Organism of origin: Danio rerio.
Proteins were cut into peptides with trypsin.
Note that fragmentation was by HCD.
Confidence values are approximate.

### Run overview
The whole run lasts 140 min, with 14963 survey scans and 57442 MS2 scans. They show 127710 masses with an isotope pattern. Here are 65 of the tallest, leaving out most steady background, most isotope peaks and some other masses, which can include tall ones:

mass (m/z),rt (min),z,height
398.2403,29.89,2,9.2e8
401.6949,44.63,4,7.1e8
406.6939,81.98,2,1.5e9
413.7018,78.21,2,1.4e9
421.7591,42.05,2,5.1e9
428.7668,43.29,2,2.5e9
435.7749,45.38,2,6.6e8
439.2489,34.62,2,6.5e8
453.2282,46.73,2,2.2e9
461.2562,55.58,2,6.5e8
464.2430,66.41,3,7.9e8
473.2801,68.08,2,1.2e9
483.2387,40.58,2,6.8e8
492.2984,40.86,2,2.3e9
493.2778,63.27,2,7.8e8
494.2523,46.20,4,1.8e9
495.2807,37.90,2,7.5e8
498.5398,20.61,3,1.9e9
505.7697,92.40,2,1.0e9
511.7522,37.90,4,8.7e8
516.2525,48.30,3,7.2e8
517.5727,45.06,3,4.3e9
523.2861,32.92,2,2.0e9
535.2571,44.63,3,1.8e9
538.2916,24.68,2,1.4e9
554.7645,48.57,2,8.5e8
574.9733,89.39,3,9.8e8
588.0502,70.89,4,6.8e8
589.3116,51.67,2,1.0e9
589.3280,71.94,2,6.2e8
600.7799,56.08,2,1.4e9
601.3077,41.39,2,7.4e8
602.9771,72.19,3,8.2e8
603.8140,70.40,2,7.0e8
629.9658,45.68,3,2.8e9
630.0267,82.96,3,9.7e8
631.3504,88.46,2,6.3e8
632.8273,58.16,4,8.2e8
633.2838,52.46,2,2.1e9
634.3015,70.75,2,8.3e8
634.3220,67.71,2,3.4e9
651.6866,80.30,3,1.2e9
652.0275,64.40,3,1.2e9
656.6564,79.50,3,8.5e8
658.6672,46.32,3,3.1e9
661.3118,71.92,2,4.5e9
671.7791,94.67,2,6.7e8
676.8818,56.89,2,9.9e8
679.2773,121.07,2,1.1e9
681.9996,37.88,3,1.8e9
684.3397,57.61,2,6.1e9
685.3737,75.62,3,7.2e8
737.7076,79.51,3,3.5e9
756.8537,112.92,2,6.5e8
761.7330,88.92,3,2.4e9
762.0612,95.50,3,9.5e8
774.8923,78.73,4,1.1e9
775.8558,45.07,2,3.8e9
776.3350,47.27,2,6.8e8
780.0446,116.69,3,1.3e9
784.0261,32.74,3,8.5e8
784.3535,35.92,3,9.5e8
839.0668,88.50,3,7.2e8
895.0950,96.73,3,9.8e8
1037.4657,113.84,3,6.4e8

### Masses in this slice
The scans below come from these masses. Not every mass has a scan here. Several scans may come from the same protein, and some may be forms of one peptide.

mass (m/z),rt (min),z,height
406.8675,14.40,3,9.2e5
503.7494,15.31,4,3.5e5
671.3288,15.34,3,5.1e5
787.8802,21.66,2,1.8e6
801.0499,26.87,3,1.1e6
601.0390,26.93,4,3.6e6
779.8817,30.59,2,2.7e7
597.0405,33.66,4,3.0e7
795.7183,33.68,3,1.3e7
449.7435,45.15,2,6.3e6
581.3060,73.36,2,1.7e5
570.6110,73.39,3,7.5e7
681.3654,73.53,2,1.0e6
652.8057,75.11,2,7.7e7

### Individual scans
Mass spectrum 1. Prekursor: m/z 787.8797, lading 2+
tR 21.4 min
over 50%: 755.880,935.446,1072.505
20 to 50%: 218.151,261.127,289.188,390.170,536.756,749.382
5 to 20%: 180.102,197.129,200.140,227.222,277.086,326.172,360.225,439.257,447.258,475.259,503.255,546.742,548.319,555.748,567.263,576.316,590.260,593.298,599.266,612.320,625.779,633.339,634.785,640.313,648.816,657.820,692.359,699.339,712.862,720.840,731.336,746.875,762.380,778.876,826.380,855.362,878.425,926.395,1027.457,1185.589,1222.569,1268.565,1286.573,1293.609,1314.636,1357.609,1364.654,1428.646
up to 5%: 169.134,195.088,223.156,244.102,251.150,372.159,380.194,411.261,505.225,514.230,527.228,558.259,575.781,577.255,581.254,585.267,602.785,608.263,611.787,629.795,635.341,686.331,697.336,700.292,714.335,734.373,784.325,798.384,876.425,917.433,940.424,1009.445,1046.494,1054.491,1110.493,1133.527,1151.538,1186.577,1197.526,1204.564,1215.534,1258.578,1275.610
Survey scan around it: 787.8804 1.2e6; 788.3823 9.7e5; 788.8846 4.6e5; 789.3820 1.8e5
Best candidate: LM(+15.99)ELHGEGGSTSAAAK
Estimated confidence: very strong, 99%
From: Small ribosomal subunit protein eS1 (rps3a, Q6PBY1)
Matched peaks: 218.151 -> y2, 289.188 -> y3, 360.225 -> y4, 447.258 -> y5, 635.341 -> y7, 692.359 -> y8, 749.382 -> y9, 878.425 -> y10, 935.446 -> y11, 1072.505 -> y12, 536.756 -> y12²⁺, 1185.589 -> y13, 593.298 -> y13²⁺, 1314.636 -> y14, 657.820 -> y14²⁺, 731.336 -> y15²⁺, 261.127 -> b2, 390.170 -> b3, 503.255 -> b4, 640.313 -> b5, 697.336 -> b6, 826.380 -> b7, 940.424 -> b9, 1027.457 -> b10, 514.230 -> b10²⁺, 1215.534 -> b12, 1286.573 -> b13, 1357.609 -> b14, 1428.646 -> b15, 200.140 -> y2-H2O, 917.433 -> y11-H2O, 1054.491 -> y12-H2O, 648.816 -> y14-H2O²⁺, 699.339 -> y15-CH4SO²⁺, 197.129 -> b2-CH4SO, 326.172 -> b3-CH4SO, 372.159 -> b3-H2O, 439.257 -> b4-CH4SO, 576.316 -> b5-CH4SO, 633.339 -> b6-CH4SO, 762.380 -> b7-CH4SO, 876.425 -> b9-CH4SO, 1009.445 -> b10-H2O, 505.225 -> b10-H2O²⁺, 1110.493 -> b11-H2O, 555.748 -> b11-H2O²⁺, 1151.538 -> b12-CH4SO, 1197.526 -> b12-H2O, 599.266 -> b12-H2O²⁺, 1222.569 -> b13-CH4SO, 1268.565 -> b13-H2O, 634.785 -> b13-H2O²⁺, 1293.609 -> b14-CH4SO, 1364.654 -> b15-CH4SO, 475.259 -> a4, 612.320 -> a5, 798.384 -> a7, 1258.578 -> a13, 755.880 -> p-CH4SO²⁺, 778.876 -> p-H2O²⁺, 195.088 -> HG internal, 223.156 -> LH-CO internal, 251.150 -> LH internal, 277.086 -> M(+15.99)E internal, 380.194 -> ELH internal, 527.228 -> M(+15.99)ELH internal

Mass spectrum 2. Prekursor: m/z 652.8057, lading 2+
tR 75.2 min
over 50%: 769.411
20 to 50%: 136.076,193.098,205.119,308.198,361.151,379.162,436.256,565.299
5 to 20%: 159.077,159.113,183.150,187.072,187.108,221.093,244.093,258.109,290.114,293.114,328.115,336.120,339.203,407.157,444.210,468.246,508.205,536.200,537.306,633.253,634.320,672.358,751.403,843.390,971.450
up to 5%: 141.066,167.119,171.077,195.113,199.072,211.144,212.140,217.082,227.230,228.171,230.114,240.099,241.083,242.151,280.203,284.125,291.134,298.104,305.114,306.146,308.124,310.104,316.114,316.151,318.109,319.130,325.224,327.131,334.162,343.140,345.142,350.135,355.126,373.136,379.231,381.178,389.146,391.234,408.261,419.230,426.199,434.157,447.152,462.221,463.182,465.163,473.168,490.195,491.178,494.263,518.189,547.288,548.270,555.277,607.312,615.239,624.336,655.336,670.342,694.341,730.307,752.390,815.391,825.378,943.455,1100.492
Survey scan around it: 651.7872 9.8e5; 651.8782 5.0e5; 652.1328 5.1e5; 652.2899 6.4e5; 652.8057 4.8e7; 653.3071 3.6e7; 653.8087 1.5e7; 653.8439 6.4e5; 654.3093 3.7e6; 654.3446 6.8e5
Best candidate: ADGYEPPIQESV
Estimated confidence: very strong, 99%
From: Small ribosomal subunit protein eS1 (rps3a, Q6PBY1)
Matched peaks: 205.119 -> y2, 334.162 -> y3, 462.221 -> y4, 672.358 -> y6, 769.411 -> y7, 187.072 -> b2, 244.093 -> b3, 407.157 -> b4, 536.200 -> b5, 633.253 -> b6, 730.307 -> b7, 843.390 -> b8, 971.450 -> b9, 1100.492 -> b10, 187.108 -> y2-H2O, 316.151 -> y3-H2O, 444.210 -> y4-H2O, 655.336 -> y6-NH3, 751.403 -> y7-H2O, 752.390 -> y7-NH3, 389.146 -> b4-H2O, 518.189 -> b5-H2O, 615.239 -> b6-H2O, 825.378 -> b8-H2O, 159.077 -> a2, 379.162 -> a4, 508.205 -> a5, 815.391 -> a8, 943.455 -> a9, 167.119 -> PP-CO internal, 183.150 -> PI-CO internal, 193.098 -> GY-CO internal, 195.113 -> PP internal, 199.072 -> ES-H2O internal, 211.144 -> PI internal, 217.082 -> ES internal, 221.093 -> GY internal, 230.114 -> QE-CO internal, 240.099 -> QE-H2O internal, 242.151 -> IQ internal, 258.109 -> QE internal, 293.114 -> YE internal, 308.198 -> PPI internal, 327.131 -> QES-H2O internal, 336.120 -> DGY internal, 339.203 -> PIQ internal, 345.142 -> QES internal, 350.135 -> GYE internal, 436.256 -> PPIQ internal, 465.163 -> DGYE internal, 468.246 -> PIQE internal, 555.277 -> PIQES internal, 565.299 -> PPIQE internal, 136.076 -> imm Y

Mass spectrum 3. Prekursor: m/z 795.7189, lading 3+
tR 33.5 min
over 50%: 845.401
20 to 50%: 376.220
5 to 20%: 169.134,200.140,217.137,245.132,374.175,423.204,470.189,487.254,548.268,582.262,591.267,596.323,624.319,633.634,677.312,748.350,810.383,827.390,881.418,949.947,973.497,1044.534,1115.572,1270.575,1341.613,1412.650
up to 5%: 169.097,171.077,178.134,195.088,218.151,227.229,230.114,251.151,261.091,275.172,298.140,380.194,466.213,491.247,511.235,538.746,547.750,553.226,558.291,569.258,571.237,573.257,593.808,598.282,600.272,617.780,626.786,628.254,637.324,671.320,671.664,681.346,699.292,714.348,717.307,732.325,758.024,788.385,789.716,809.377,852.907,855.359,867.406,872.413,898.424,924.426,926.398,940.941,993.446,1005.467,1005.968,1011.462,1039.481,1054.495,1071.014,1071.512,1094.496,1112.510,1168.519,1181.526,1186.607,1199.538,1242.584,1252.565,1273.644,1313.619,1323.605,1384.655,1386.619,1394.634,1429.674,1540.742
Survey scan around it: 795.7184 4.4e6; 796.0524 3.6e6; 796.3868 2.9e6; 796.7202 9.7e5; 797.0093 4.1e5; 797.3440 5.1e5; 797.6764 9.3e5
Best candidate: LMELHGEGGSTSAAAKPAEGDTGAK
Estimated confidence: very strong, 99%
From: Small ribosomal subunit protein eS1 (rps3a, Q6PBY1)
Matched peaks: 218.151 -> y2, 275.172 -> y3, 376.220 -> y4, 491.247 -> y5, 548.268 -> y6, 677.312 -> y7, 748.350 -> y8, 845.401 -> y9, 423.204 -> y9²⁺, 973.497 -> y10, 1044.534 -> y11, 1115.572 -> y12, 558.291 -> y12²⁺, 1186.607 -> y13, 593.808 -> y13²⁺, 1273.644 -> y14, 637.324 -> y14²⁺, 788.385 -> y18²⁺, 852.907 -> y19²⁺, 881.418 -> y20²⁺, 949.947 -> y21²⁺, 1071.014 -> y23²⁺, 714.348 -> y23³⁺, 758.024 -> y24³⁺, 245.132 -> b2, 374.175 -> b3, 624.319 -> b5, 681.346 -> b6, 810.383 -> b7, 867.406 -> b8, 924.426 -> b9, 1011.462 -> b10, 1112.510 -> b11, 1199.538 -> b12, 600.272 -> b12²⁺, 1270.575 -> b13, 1341.613 -> b14, 1412.650 -> b15, 1540.742 -> b16, 1005.467 -> b21²⁺, 200.140 -> y2-H2O, 827.390 -> y9-H2O, 872.413 -> y20-H2O²⁺, 940.941 -> y21-H2O²⁺, 993.446 -> b10-H2O, 1094.496 -> b11-H2O, 547.750 -> b11-H2O²⁺, 1181.526 -> b12-H2O, 591.267 -> b12-H2O²⁺, 1252.565 -> b13-H2O, 626.786 -> b13-H2O²⁺, 1323.605 -> b14-H2O, 1394.634 -> b15-H2O, 217.137 -> a2, 596.323 -> a5, 1242.584 -> a13, 1313.619 -> a14, 1384.655 -> a15, 789.716 -> p-H2O³⁺, 169.097 -> PA internal, 195.088 -> HG internal, 230.114 -> SAA internal, 251.151 -> LH internal, 261.091 -> ME internal, 298.140 -> PAE internal, 380.194 -> ELH internal, 470.189 -> PAEGD internal, 511.235 -> MELH internal, 571.237 -> PAEGDT internal, 1005.968 -> b21²⁺ M+1, 1071.512 -> y23²⁺ M+1

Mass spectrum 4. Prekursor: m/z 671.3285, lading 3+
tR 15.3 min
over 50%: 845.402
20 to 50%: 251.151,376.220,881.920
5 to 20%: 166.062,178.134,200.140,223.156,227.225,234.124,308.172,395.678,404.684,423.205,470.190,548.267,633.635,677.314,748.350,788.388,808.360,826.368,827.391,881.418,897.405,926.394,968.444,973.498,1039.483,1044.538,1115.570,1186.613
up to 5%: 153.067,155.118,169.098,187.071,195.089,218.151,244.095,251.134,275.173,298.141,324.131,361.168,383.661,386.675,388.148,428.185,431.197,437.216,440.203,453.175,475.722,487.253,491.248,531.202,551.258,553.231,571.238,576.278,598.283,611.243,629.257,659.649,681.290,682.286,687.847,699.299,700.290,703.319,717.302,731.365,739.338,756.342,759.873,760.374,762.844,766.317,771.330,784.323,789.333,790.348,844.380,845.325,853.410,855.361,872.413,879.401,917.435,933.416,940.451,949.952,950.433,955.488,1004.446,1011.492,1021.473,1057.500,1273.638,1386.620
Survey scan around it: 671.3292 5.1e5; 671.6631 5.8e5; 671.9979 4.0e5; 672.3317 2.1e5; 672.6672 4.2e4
Relative to scan 3, this peptide measures about 373.17 Da lighter. Recurring here: scan 3's y10, y11, y12, y13, y14, y18²⁺, y20²⁺ and y21²⁺. Shifted by that mass: scan 3's b5 to 251.151 (b2 here), b6 to 308.172 (b3 here), b7 to 437.216 (b4 here), b9 to 551.258 (b6 here), b11 to 739.338 (b8 here).
Best candidate: LHGEGGSTSAAAKPAEGDTGAK
Estimated confidence: very strong, 99%
From: Small ribosomal subunit protein eS1 (rps3a, Q6PBY1)
Matched peaks: 218.151 -> y2, 275.173 -> y3, 376.220 -> y4, 491.248 -> y5, 548.267 -> y6, 677.314 -> y7, 748.350 -> y8, 845.402 -> y9, 423.205 -> y9²⁺, 973.498 -> y10, 487.253 -> y10²⁺, 1044.538 -> y11, 1115.570 -> y12, 1186.613 -> y13, 1273.638 -> y14, 687.847 -> y15²⁺, 731.365 -> y16²⁺, 759.873 -> y17²⁺, 788.388 -> y18²⁺, 881.418 -> y20²⁺, 949.952 -> y21²⁺, 633.635 -> y21³⁺, 251.151 -> b2, 308.172 -> b3, 437.216 -> b4, 551.258 -> b6, 739.338 -> b8, 826.368 -> b9, 897.405 -> b10, 968.444 -> b11, 1039.483 -> b12, 200.140 -> y2-H2O, 827.391 -> y9-H2O, 955.488 -> y10-H2O, 872.413 -> y20-H2O²⁺, 361.168 -> b8-H2O²⁺, 808.360 -> b9-H2O, 404.684 -> b9-H2O²⁺, 879.401 -> b10-H2O, 440.203 -> b10-H2O²⁺, 950.433 -> b11-H2O, 475.722 -> b11-H2O²⁺, 1021.473 -> b12-H2O, 223.156 -> a2, 940.451 -> a11, 1011.492 -> a12, 169.098 -> PA internal, 187.071 -> GE internal, 195.089 -> HG internal, 244.095 -> GEG internal, 298.141 -> PAE internal, 324.131 -> HGE internal, 470.190 -> PAEGD internal, 571.238 -> PAEGDT internal, 760.374 -> y17²⁺ M+1, 881.920 -> y20²⁺ M+1

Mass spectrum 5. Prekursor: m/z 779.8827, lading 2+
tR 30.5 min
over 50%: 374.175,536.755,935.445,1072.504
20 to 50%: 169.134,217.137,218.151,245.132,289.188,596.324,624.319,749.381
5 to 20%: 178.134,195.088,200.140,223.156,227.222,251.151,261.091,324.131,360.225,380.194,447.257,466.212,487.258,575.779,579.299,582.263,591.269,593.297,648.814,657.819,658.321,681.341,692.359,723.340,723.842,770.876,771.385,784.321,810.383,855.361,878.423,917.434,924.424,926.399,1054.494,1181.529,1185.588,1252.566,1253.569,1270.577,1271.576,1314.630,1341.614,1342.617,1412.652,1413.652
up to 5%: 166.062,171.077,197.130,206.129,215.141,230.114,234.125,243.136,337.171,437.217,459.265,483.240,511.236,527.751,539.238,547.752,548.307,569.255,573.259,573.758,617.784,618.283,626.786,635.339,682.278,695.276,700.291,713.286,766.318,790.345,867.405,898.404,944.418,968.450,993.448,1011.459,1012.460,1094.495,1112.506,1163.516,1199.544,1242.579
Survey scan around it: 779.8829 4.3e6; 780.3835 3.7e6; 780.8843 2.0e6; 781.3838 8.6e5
Against scan 1, this peptide measures about 15.99 Da lighter. Shared peaks include scan 1's y10, y11, y12, y12²⁺, y13, y13²⁺, y14 and y14²⁺. Shifted by that mass: that scan's b2 to 245.132, b3 to 374.175, b4 to 487.258, b5 to 624.319, b6 to 681.341.
Best candidate: LMELHGEGGSTSAAAK
Estimated confidence: very strong, 99%
From: Small ribosomal subunit protein eS1 (rps3a, Q6PBY1)
Matched peaks: 218.151 -> y2, 289.188 -> y3, 360.225 -> y4, 447.257 -> y5, 548.307 -> y6, 635.339 -> y7, 692.359 -> y8, 749.381 -> y9, 878.423 -> y10, 935.445 -> y11, 1072.504 -> y12, 536.755 -> y12²⁺, 1185.588 -> y13, 593.297 -> y13²⁺, 1314.630 -> y14, 657.819 -> y14²⁺, 723.340 -> y15²⁺, 245.132 -> b2, 374.175 -> b3, 487.258 -> b4, 624.319 -> b5, 681.341 -> b6, 810.383 -> b7, 867.405 -> b8, 924.424 -> b9, 1011.459 -> b10, 1112.506 -> b11, 1199.544 -> b12, 1270.577 -> b13, 1341.614 -> b14, 1412.652 -> b15, 200.140 -> y2-H2O, 917.434 -> y11-H2O, 1054.494 -> y12-H2O, 527.751 -> y12-H2O²⁺, 648.814 -> y14-H2O²⁺, 993.448 -> b10-H2O, 1094.495 -> b11-H2O, 547.752 -> b11-H2O²⁺, 1181.529 -> b12-H2O, 591.269 -> b12-H2O²⁺, 1252.566 -> b13-H2O, 626.786 -> b13-H2O²⁺, 217.137 -> a2, 459.265 -> a4, 596.324 -> a5, 1242.579 -> a13, 770.876 -> p-H2O²⁺, 195.088 -> HG internal, 215.141 -> EL-CO internal, 223.156 -> LH-CO internal, 230.114 -> SAA internal, 243.136 -> EL internal, 251.151 -> LH internal, 261.091 -> ME internal, 324.131 -> HGE internal, 380.194 -> ELH internal, 437.217 -> ELHG internal, 511.236 -> MELH internal, 771.385 -> p-H2O²⁺ M+1, 1012.460 -> b10 M+1, 1253.569 -> b13-H2O M+1, 1271.576 -> b13 M+1, 1342.617 -> b14 M+1, 1413.652 -> b15 M+1

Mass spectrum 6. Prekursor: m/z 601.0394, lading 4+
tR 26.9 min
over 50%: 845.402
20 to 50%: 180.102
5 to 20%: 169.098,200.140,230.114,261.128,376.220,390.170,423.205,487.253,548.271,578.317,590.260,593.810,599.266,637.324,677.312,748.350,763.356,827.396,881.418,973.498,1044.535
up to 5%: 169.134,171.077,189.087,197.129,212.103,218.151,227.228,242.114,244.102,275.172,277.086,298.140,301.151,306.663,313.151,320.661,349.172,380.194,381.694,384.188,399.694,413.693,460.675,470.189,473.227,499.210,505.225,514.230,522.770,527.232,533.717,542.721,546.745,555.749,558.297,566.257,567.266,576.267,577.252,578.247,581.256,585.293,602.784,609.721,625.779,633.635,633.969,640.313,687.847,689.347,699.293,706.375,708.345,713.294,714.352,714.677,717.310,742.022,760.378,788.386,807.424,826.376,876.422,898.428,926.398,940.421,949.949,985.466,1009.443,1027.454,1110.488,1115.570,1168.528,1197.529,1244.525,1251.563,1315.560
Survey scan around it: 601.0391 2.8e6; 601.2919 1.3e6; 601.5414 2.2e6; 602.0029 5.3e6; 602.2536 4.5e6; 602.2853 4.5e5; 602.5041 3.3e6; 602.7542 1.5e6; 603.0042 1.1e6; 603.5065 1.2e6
Compared with scan 3, this peptide measures about 15.99 Da heavier. Recurring here: scan 3's y10, y11, y12, y13²⁺, y14²⁺, y18²⁺, y20²⁺ and y21²⁺. Moved by the same mass: scan 3's b2 to 261.128, b3 to 390.170, b5 to 640.313, b7 to 826.376, b9 to 940.421.
Best candidate: LM(+15.99)ELHGEGGSTSAAAKPAEGDTGAK
Estimated confidence: very strong, 99%
From: Small ribosomal subunit protein eS1 (rps3a, Q6PBY1)
Matched peaks: 218.151 -> y2, 275.172 -> y3, 376.220 -> y4, 548.271 -> y6, 677.312 -> y7, 748.350 -> y8, 845.402 -> y9, 423.205 -> y9²⁺, 973.498 -> y10, 487.253 -> y10²⁺, 1044.535 -> y11, 522.770 -> y11²⁺, 1115.570 -> y12, 593.810 -> y13²⁺, 637.324 -> y14²⁺, 687.847 -> y15²⁺, 788.386 -> y18²⁺, 881.418 -> y20²⁺, 949.949 -> y21²⁺, 633.635 -> y21³⁺, 763.356 -> y24³⁺, 261.128 -> b2, 390.170 -> b3, 640.313 -> b5, 320.661 -> b5²⁺, 349.172 -> b6²⁺, 826.376 -> b7, 413.693 -> b7²⁺, 940.421 -> b9, 1027.454 -> b10, 514.230 -> b10²⁺, 827.396 -> b17²⁺, 200.140 -> y2-H2O, 180.102 -> y4-NH3²⁺, 585.293 -> y13-NH3²⁺, 197.129 -> b2-CH4SO, 876.422 -> b9-CH4SO, 1009.443 -> b10-H2O, 505.225 -> b10-H2O²⁺, 1110.488 -> b11-H2O, 555.749 -> b11-H2O²⁺, 1197.529 -> b12-H2O, 599.266 -> b12-H2O²⁺, 169.098 -> PA internal, 171.077 -> ST-H2O internal, 189.087 -> ST internal, 212.103 -> SAA-H2O internal, 230.114 -> SAA internal, 277.086 -> M(+15.99)E internal, 298.140 -> PAE internal, 301.151 -> SAAA internal, 380.194 -> ELH internal, 470.189 -> PAEGD internal, 527.232 -> M(+15.99)ELH internal, 633.969 -> y21³⁺ M+1

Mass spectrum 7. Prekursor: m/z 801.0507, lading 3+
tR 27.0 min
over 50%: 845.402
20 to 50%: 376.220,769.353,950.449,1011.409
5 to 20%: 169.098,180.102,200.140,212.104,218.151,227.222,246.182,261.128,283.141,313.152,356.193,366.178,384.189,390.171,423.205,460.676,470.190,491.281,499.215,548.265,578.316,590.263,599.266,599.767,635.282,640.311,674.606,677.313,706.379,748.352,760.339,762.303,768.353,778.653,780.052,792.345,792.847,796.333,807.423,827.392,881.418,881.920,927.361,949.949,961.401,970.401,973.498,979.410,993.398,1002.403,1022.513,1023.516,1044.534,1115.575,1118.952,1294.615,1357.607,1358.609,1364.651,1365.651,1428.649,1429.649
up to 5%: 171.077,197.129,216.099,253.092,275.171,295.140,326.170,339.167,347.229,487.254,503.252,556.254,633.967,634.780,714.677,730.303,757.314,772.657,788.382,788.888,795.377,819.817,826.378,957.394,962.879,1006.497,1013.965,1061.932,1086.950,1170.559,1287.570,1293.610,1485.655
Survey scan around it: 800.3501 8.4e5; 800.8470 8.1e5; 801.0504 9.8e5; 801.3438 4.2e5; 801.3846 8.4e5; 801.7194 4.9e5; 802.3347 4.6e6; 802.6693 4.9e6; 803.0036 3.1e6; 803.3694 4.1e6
Same neutral mass as scan 6, at another charge and at about the same time. The peaks in common include that scan's y9²⁺, y10, y10²⁺, y11, y12, y18²⁺, y20²⁺ and y21²⁺.
Best candidate: LM(+15.99)ELHGEGGSTSAAAKPAEGDTGAK
Estimated confidence: very strong, 99%
From: Small ribosomal subunit protein eS1 (rps3a, Q6PBY1)
Matched peaks: 218.151 -> y2, 275.171 -> y3, 376.220 -> y4, 548.265 -> y6, 677.313 -> y7, 748.352 -> y8, 845.402 -> y9, 423.205 -> y9²⁺, 973.498 -> y10, 487.254 -> y10²⁺, 1044.534 -> y11, 1115.575 -> y12, 788.382 -> y18²⁺, 881.418 -> y20²⁺, 949.949 -> y21²⁺, 1006.497 -> y22²⁺, 261.128 -> b2, 390.171 -> b3, 503.252 -> b4, 640.311 -> b5, 826.378 -> b7, 1357.607 -> b14, 1428.649 -> b15, 827.392 -> b17²⁺, 200.140 -> y2-H2O, 180.102 -> y4-NH3²⁺, 197.129 -> b2-CH4SO, 326.170 -> b3-CH4SO, 599.266 -> b12-H2O²⁺, 634.780 -> b13-H2O²⁺, 1293.610 -> b14-CH4SO, 1364.651 -> b15-CH4SO, 795.377 -> p-NH3³⁺, 470.190 -> PAEGD internal, 788.888 -> y18²⁺ M+1, 881.920 -> y20²⁺ M+1, 1294.615 -> b14-CH4SO M+1, 1358.609 -> b14 M+1, 1365.651 -> b15-CH4SO M+1, 1429.649 -> b15 M+1

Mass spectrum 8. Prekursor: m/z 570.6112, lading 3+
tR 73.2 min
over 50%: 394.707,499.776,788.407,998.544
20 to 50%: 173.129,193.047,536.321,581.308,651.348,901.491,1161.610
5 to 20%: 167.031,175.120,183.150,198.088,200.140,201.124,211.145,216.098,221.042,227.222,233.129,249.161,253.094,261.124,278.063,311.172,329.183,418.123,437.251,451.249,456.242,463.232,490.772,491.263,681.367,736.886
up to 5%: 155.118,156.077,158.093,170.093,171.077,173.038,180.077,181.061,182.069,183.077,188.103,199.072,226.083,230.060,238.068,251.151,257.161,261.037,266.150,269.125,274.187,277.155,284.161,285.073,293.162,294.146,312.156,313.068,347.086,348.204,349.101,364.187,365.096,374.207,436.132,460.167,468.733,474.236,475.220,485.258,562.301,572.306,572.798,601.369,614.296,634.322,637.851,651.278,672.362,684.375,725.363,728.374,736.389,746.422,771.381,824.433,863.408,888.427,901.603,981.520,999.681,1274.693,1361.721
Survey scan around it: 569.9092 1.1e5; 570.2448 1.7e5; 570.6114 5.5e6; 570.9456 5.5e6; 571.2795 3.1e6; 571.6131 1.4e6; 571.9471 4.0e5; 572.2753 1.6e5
Best candidate: AC[+45.9877]QSIYPLHDVYVR
Estimated confidence: strong, 90%
From: Small ribosomal subunit protein eS1 (rps3a, Q6PBY1)
Matched peaks: 175.120 -> y1, 274.187 -> y2, 437.251 -> y3, 536.321 -> y4, 651.348 -> y5, 788.407 -> y6, 394.707 -> y6²⁺, 901.491 -> y7, 451.249 -> y7²⁺, 998.544 -> y8, 499.776 -> y8²⁺, 1161.610 -> y9, 581.308 -> y9²⁺, 1274.693 -> y10, 637.851 -> y10²⁺, 1361.721 -> y11, 681.367 -> y11²⁺, 221.042 -> b2, 349.101 -> b3, 436.132 -> b4, 158.093 -> y1-NH3, 257.161 -> y2-NH3, 634.322 -> y5-NH3, 771.381 -> y6-NH3, 981.520 -> y8-NH3, 490.772 -> y8-H2O²⁺, 491.263 -> y8-NH3²⁺, 572.306 -> y9-H2O²⁺, 572.798 -> y9-NH3²⁺, 672.362 -> y11-H2O²⁺, 736.389 -> y12-H2O²⁺, 736.886 -> y12-NH3²⁺, 418.123 -> b4-H2O, 193.047 -> a2, 173.129 -> SI-CO internal, 183.150 -> PL-CO internal, 188.103 -> QS-CO internal, 198.088 -> QS-H2O internal, 201.124 -> SI internal, 211.145 -> PL internal, 216.098 -> QS internal, 233.129 -> YP-CO internal, 249.161 -> IY-CO internal, 251.151 -> LH internal, 253.094 -> HD internal, 261.124 -> YP internal, 277.155 -> IY internal, 278.063 -> C[+45.9877]Q internal, 311.172 -> QSI-H2O internal, 329.183 -> QSI internal, 347.086 -> C[+45.9877]QS-H2O internal, 348.204 -> PLH internal, 364.187 -> SIY internal, 365.096 -> C[+45.9877]QS internal, 374.207 -> IYP internal, 463.232 -> PLHD internal, 562.301 -> PLHDV internal, 725.363 -> PLHDVY internal

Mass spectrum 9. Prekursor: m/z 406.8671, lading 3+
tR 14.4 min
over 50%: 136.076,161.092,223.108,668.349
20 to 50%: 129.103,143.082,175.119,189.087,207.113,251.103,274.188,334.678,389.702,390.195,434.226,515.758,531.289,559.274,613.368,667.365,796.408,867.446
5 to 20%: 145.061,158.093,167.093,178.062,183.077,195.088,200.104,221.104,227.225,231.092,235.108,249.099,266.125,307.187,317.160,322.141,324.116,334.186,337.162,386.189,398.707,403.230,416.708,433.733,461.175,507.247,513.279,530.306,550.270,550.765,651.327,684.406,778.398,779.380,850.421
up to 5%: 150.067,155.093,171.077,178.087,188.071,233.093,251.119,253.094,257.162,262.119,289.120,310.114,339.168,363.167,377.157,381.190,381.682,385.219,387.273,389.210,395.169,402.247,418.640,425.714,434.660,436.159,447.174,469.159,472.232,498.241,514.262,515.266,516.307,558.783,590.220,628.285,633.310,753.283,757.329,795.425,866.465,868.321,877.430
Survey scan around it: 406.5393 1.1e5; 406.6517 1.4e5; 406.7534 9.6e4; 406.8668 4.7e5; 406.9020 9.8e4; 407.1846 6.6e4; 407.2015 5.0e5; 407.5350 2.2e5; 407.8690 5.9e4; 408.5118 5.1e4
Best candidate: TSYAQHQQ(+0.98)VR
Estimated confidence: moderate, 80%
Close rivals: TSYAQHQ(+0.98)QVR (very weak, 15%)
From: Small ribosomal subunit protein eS1 (rps3a, Q6PBY1)
Matched peaks (top candidate): 175.119 -> y1, 274.188 -> y2, 403.230 -> y3, 531.289 -> y4, 668.349 -> y5, 334.678 -> y5²⁺, 796.408 -> y6, 398.707 -> y6²⁺, 867.446 -> y7, 434.226 -> y7²⁺, 515.758 -> y8²⁺, 559.274 -> y9²⁺, 189.087 -> b2, 158.093 -> y1-NH3, 257.162 -> y2-NH3, 385.219 -> y3-H2O, 513.279 -> y4-H2O, 514.262 -> y4-NH3, 651.327 -> y5-NH3, 779.380 -> y6-NH3, 390.195 -> y6-NH3²⁺, 850.421 -> y7-NH3, 425.714 -> y7-NH3²⁺, 507.247 -> y8-NH3²⁺, 550.270 -> y9-H2O²⁺, 550.765 -> y9-NH3²⁺, 171.077 -> b2-H2O, 161.092 -> a2, 200.104 -> AQ internal, 207.113 -> YA-CO internal, 223.108 -> SY-CO internal, 233.093 -> SY-H2O internal, 235.108 -> YA internal, 251.103 -> SY internal, 266.125 -> QH internal, 322.141 -> SYA internal, 337.162 -> AQH internal, 363.167 -> YAQ internal, 395.169 -> HQQ(+0.98) internal, 136.076 -> imm Y

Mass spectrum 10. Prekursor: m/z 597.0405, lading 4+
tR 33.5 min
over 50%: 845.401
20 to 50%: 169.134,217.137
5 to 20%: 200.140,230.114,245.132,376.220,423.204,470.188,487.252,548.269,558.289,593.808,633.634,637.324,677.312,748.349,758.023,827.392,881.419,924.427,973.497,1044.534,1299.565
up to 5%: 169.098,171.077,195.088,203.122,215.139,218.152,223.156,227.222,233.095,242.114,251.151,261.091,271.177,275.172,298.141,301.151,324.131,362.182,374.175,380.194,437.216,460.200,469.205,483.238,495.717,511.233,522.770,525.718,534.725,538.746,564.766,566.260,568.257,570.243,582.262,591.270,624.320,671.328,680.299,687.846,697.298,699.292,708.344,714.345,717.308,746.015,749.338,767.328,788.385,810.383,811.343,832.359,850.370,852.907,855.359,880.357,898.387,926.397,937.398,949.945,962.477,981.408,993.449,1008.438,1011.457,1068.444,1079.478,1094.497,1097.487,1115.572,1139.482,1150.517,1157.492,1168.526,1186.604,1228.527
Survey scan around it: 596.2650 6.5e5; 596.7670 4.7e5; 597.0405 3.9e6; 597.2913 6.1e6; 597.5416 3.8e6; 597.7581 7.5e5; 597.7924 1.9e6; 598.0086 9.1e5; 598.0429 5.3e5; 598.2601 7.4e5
The same neutral mass as scan 3, at another charge and at about the same time. Recurring here: that scan's y13²⁺, y14²⁺, y18²⁺, y19²⁺, y20²⁺, y21²⁺, y23³⁺ and y24³⁺.
Best candidate: LMELHGEGGSTSAAAKPAEGDTGAK
Estimated confidence: very strong, 99%
From: Small ribosomal subunit protein eS1 (rps3a, Q6PBY1)
Matched peaks: 218.152 -> y2, 275.172 -> y3, 376.220 -> y4, 548.269 -> y6, 677.312 -> y7, 748.349 -> y8, 845.401 -> y9, 423.204 -> y9²⁺, 973.497 -> y10, 1044.534 -> y11, 522.770 -> y11²⁺, 1115.572 -> y12, 558.289 -> y12²⁺, 1186.604 -> y13, 593.808 -> y13²⁺, 637.324 -> y14²⁺, 687.846 -> y15²⁺, 788.385 -> y18²⁺, 852.907 -> y19²⁺, 881.419 -> y20²⁺, 949.945 -> y21²⁺, 633.634 -> y21³⁺, 671.328 -> y22³⁺, 714.345 -> y23³⁺, 758.023 -> y24³⁺, 245.132 -> b2, 374.175 -> b3, 624.320 -> b5, 810.383 -> b7, 924.427 -> b9, 1011.457 -> b10, 200.140 -> y2-H2O, 827.392 -> y9-H2O, 993.449 -> b10-H2O, 1094.497 -> b11-H2O, 591.270 -> b12-H2O²⁺, 217.137 -> a2, 169.098 -> PA internal, 195.088 -> HG internal, 223.156 -> LH-CO internal, 230.114 -> SAA internal, 233.095 -> ME-CO internal, 251.151 -> LH internal, 261.091 -> ME internal, 271.177 -> AAK internal, 298.141 -> PAE internal, 301.151 -> SAAA internal, 324.131 -> HGE internal, 362.182 -> ELH-H2O internal, 380.194 -> ELH internal, 437.216 -> ELHG internal, 470.188 -> PAEGD internal, 511.233 -> MELH internal

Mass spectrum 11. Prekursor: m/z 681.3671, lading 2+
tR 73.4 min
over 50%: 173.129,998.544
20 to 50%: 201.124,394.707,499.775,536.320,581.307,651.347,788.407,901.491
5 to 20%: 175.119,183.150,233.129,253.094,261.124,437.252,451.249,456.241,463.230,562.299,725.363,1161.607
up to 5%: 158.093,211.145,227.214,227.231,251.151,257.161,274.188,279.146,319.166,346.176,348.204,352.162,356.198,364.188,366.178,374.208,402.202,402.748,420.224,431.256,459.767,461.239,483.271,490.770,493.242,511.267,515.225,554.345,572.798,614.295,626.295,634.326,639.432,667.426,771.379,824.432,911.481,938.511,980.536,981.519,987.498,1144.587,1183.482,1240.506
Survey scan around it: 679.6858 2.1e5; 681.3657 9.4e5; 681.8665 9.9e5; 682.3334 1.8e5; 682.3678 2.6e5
Relative to scan 8, this peptide measures about 348.09 Da lighter. Recurring here: that scan's y6, y6²⁺, y7, y7²⁺, y8, y8²⁺, y9 and y9²⁺.
Best candidate: SIYPLHDVYVR
Estimated confidence: very strong, 99%
From: Small ribosomal subunit protein eS1 (rps3a, Q6PBY1)
Matched peaks: 175.119 -> y1, 274.188 -> y2, 437.252 -> y3, 536.320 -> y4, 651.347 -> y5, 788.407 -> y6, 394.707 -> y6²⁺, 901.491 -> y7, 451.249 -> y7²⁺, 998.544 -> y8, 499.775 -> y8²⁺, 1161.607 -> y9, 581.307 -> y9²⁺, 201.124 -> b2, 364.188 -> b3, 461.239 -> b4, 356.198 -> b6²⁺, 158.093 -> y1-NH3, 257.161 -> y2-NH3, 420.224 -> y3-NH3, 634.326 -> y5-NH3, 771.379 -> y6-NH3, 980.536 -> y8-H2O, 981.519 -> y8-NH3, 490.770 -> y8-H2O²⁺, 1144.587 -> y9-NH3, 572.798 -> y9-NH3²⁺, 346.176 -> b3-H2O, 173.129 -> a2, 183.150 -> PL-CO internal, 211.145 -> PL internal, 233.129 -> YP-CO internal, 251.151 -> LH internal, 253.094 -> HD internal, 261.124 -> YP internal, 348.204 -> PLH internal, 352.162 -> HDV internal, 366.178 -> LHD internal, 374.208 -> IYP internal, 463.230 -> PLHD internal, 511.267 -> YPLH internal, 515.225 -> HDVY internal, 562.299 -> PLHDV internal, 725.363 -> PLHDVY internal

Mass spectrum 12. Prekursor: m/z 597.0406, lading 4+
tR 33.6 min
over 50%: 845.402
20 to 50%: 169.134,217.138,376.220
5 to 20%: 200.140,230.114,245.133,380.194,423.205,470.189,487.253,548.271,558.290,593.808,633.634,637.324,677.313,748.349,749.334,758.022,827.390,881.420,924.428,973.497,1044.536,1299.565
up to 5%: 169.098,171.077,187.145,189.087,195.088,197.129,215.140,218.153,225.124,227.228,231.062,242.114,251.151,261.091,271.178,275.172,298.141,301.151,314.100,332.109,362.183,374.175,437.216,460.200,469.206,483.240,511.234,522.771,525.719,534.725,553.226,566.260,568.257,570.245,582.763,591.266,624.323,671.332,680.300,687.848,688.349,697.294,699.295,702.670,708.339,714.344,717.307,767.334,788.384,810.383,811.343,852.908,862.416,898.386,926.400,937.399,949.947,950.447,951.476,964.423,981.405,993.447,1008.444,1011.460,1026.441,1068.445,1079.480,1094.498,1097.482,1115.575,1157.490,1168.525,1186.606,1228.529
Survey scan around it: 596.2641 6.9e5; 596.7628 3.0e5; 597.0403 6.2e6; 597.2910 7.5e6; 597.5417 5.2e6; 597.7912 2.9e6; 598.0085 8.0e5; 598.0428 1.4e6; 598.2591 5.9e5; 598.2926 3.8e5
Same precursor as scan 10 and at about the same time. Recurring here: that scan's y18²⁺, y19²⁺, y20²⁺, y21²⁺, y21³⁺, y22³⁺, y23³⁺ and y24³⁺.
Best candidate: LMELHGEGGSTSAAAKPAEGDTGAK
Estimated confidence: very strong, 99%
From: Small ribosomal subunit protein eS1 (rps3a, Q6PBY1)
Matched peaks: 218.153 -> y2, 275.172 -> y3, 376.220 -> y4, 548.271 -> y6, 677.313 -> y7, 748.349 -> y8, 845.402 -> y9, 423.205 -> y9²⁺, 973.497 -> y10, 1044.536 -> y11, 522.771 -> y11²⁺, 1115.575 -> y12, 558.290 -> y12²⁺, 1186.606 -> y13, 593.808 -> y13²⁺, 637.324 -> y14²⁺, 687.848 -> y15²⁺, 788.384 -> y18²⁺, 852.908 -> y19²⁺, 881.420 -> y20²⁺, 949.947 -> y21²⁺, 633.634 -> y21³⁺, 671.332 -> y22³⁺, 714.344 -> y23³⁺, 758.022 -> y24³⁺, 245.133 -> b2, 374.175 -> b3, 624.323 -> b5, 810.383 -> b7, 924.428 -> b9, 1011.460 -> b10, 200.140 -> y2-H2O, 827.390 -> y9-H2O, 993.447 -> b10-H2O, 1094.498 -> b11-H2O, 591.266 -> b12-H2O²⁺, 217.138 -> a2, 169.098 -> PA internal, 171.077 -> ST-H2O internal, 189.087 -> ST internal, 195.088 -> HG internal, 230.114 -> SAA internal, 251.151 -> LH internal, 261.091 -> ME internal, 271.178 -> AAK internal, 298.141 -> PAE internal, 301.151 -> SAAA internal, 362.183 -> ELH-H2O internal, 380.194 -> ELH internal, 437.216 -> ELHG internal, 470.189 -> PAEGD internal, 511.234 -> MELH internal, 688.349 -> y15²⁺ M+1, 950.447 -> y21²⁺ M+1

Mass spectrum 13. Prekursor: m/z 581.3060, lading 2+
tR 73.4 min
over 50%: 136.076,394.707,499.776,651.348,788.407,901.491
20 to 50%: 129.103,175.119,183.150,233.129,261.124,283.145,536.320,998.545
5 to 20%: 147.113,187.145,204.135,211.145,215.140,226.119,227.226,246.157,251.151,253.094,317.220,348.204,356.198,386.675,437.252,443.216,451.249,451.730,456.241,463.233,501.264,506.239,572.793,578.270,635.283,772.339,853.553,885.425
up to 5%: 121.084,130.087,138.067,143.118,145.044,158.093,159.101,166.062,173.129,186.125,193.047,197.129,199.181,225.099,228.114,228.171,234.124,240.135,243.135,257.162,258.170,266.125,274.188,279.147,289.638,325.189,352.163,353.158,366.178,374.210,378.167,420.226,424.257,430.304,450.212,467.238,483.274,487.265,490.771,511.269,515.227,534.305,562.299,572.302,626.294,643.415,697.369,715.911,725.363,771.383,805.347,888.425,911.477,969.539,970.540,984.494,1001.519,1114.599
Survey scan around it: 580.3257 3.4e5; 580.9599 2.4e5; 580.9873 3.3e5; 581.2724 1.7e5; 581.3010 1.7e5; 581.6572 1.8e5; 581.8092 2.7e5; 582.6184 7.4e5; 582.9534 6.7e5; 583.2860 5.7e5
Against scan 11, the neutral mass is about 200.12 Da lighter. Recurring here: that scan's y4, y5, y6, y6²⁺, y7, y7²⁺, y8 and y8²⁺. Moved by the same mass: that scan's b4 to 261.124 (b2 here).
Best candidate: YPLHDVYVR
Estimated confidence: very strong, 99%
From: Small ribosomal subunit protein eS1 (rps3a, Q6PBY1)
Matched peaks: 175.119 -> y1, 274.188 -> y2, 437.252 -> y3, 536.320 -> y4, 651.348 -> y5, 788.407 -> y6, 394.707 -> y6²⁺, 901.491 -> y7, 451.249 -> y7²⁺, 998.545 -> y8, 499.776 -> y8²⁺, 261.124 -> b2, 374.210 -> b3, 511.269 -> b4, 626.294 -> b5, 725.363 -> b6, 888.425 -> b7, 158.093 -> y1-NH3, 257.162 -> y2-NH3, 420.226 -> y3-NH3, 771.383 -> y6-NH3, 490.771 -> y8-H2O²⁺, 356.198 -> b3-H2O, 233.129 -> a2, 483.274 -> a4, 697.369 -> a6, 572.302 -> p-H2O²⁺, 572.793 -> p-NH3²⁺, 183.150 -> PL-CO internal, 211.145 -> PL internal, 225.099 -> HD-CO internal, 251.151 -> LH internal, 253.094 -> HD internal, 348.204 -> PLH internal, 352.163 -> HDV internal, 366.178 -> LHD internal, 378.167 -> DVY internal, 463.233 -> PLHD internal, 515.227 -> HDVY internal, 562.299 -> PLHDV internal, 136.076 -> imm Y

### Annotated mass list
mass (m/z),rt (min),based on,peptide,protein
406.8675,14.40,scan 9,TSYAQHQQ(+0.98)VR (site uncertain),rps3a
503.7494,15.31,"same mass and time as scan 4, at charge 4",LHGEGGSTSAAAKPAEGDTGAK,rps3a
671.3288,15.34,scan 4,LHGEGGSTSAAAKPAEGDTGAK,rps3a
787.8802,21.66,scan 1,LM(+15.99)ELHGEGGSTSAAAK,rps3a
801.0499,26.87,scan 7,LM(+15.99)ELHGEGGSTSAAAKPAEGDTGAK,rps3a
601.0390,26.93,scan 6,LM(+15.99)ELHGEGGSTSAAAKPAEGDTGAK,rps3a
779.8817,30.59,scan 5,LMELHGEGGSTSAAAK,rps3a
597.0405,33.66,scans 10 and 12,LMELHGEGGSTSAAAKPAEGDTGAK,rps3a
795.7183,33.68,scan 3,LMELHGEGGSTSAAAKPAEGDTGAK,rps3a
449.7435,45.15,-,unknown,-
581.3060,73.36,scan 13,YPLHDVYVR,rps3a
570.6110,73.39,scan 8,AC[+45.9877]QSIYPLHDVYVR,rps3a
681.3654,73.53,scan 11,SIYPLHDVYVR,rps3a
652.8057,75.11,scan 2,ADGYEPPIQESV,rps3a

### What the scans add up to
- Scans 1, 2, 3, 4, 5, 6, 7, 8, 9, 10, 11, 12 and 13: 8 peptides of Small ribosomal subunit protein eS1 (rps3a, Q6PBY1). These scans cover residues 153-162, 200-213, 228-252 and 256-267 of its 267 residues.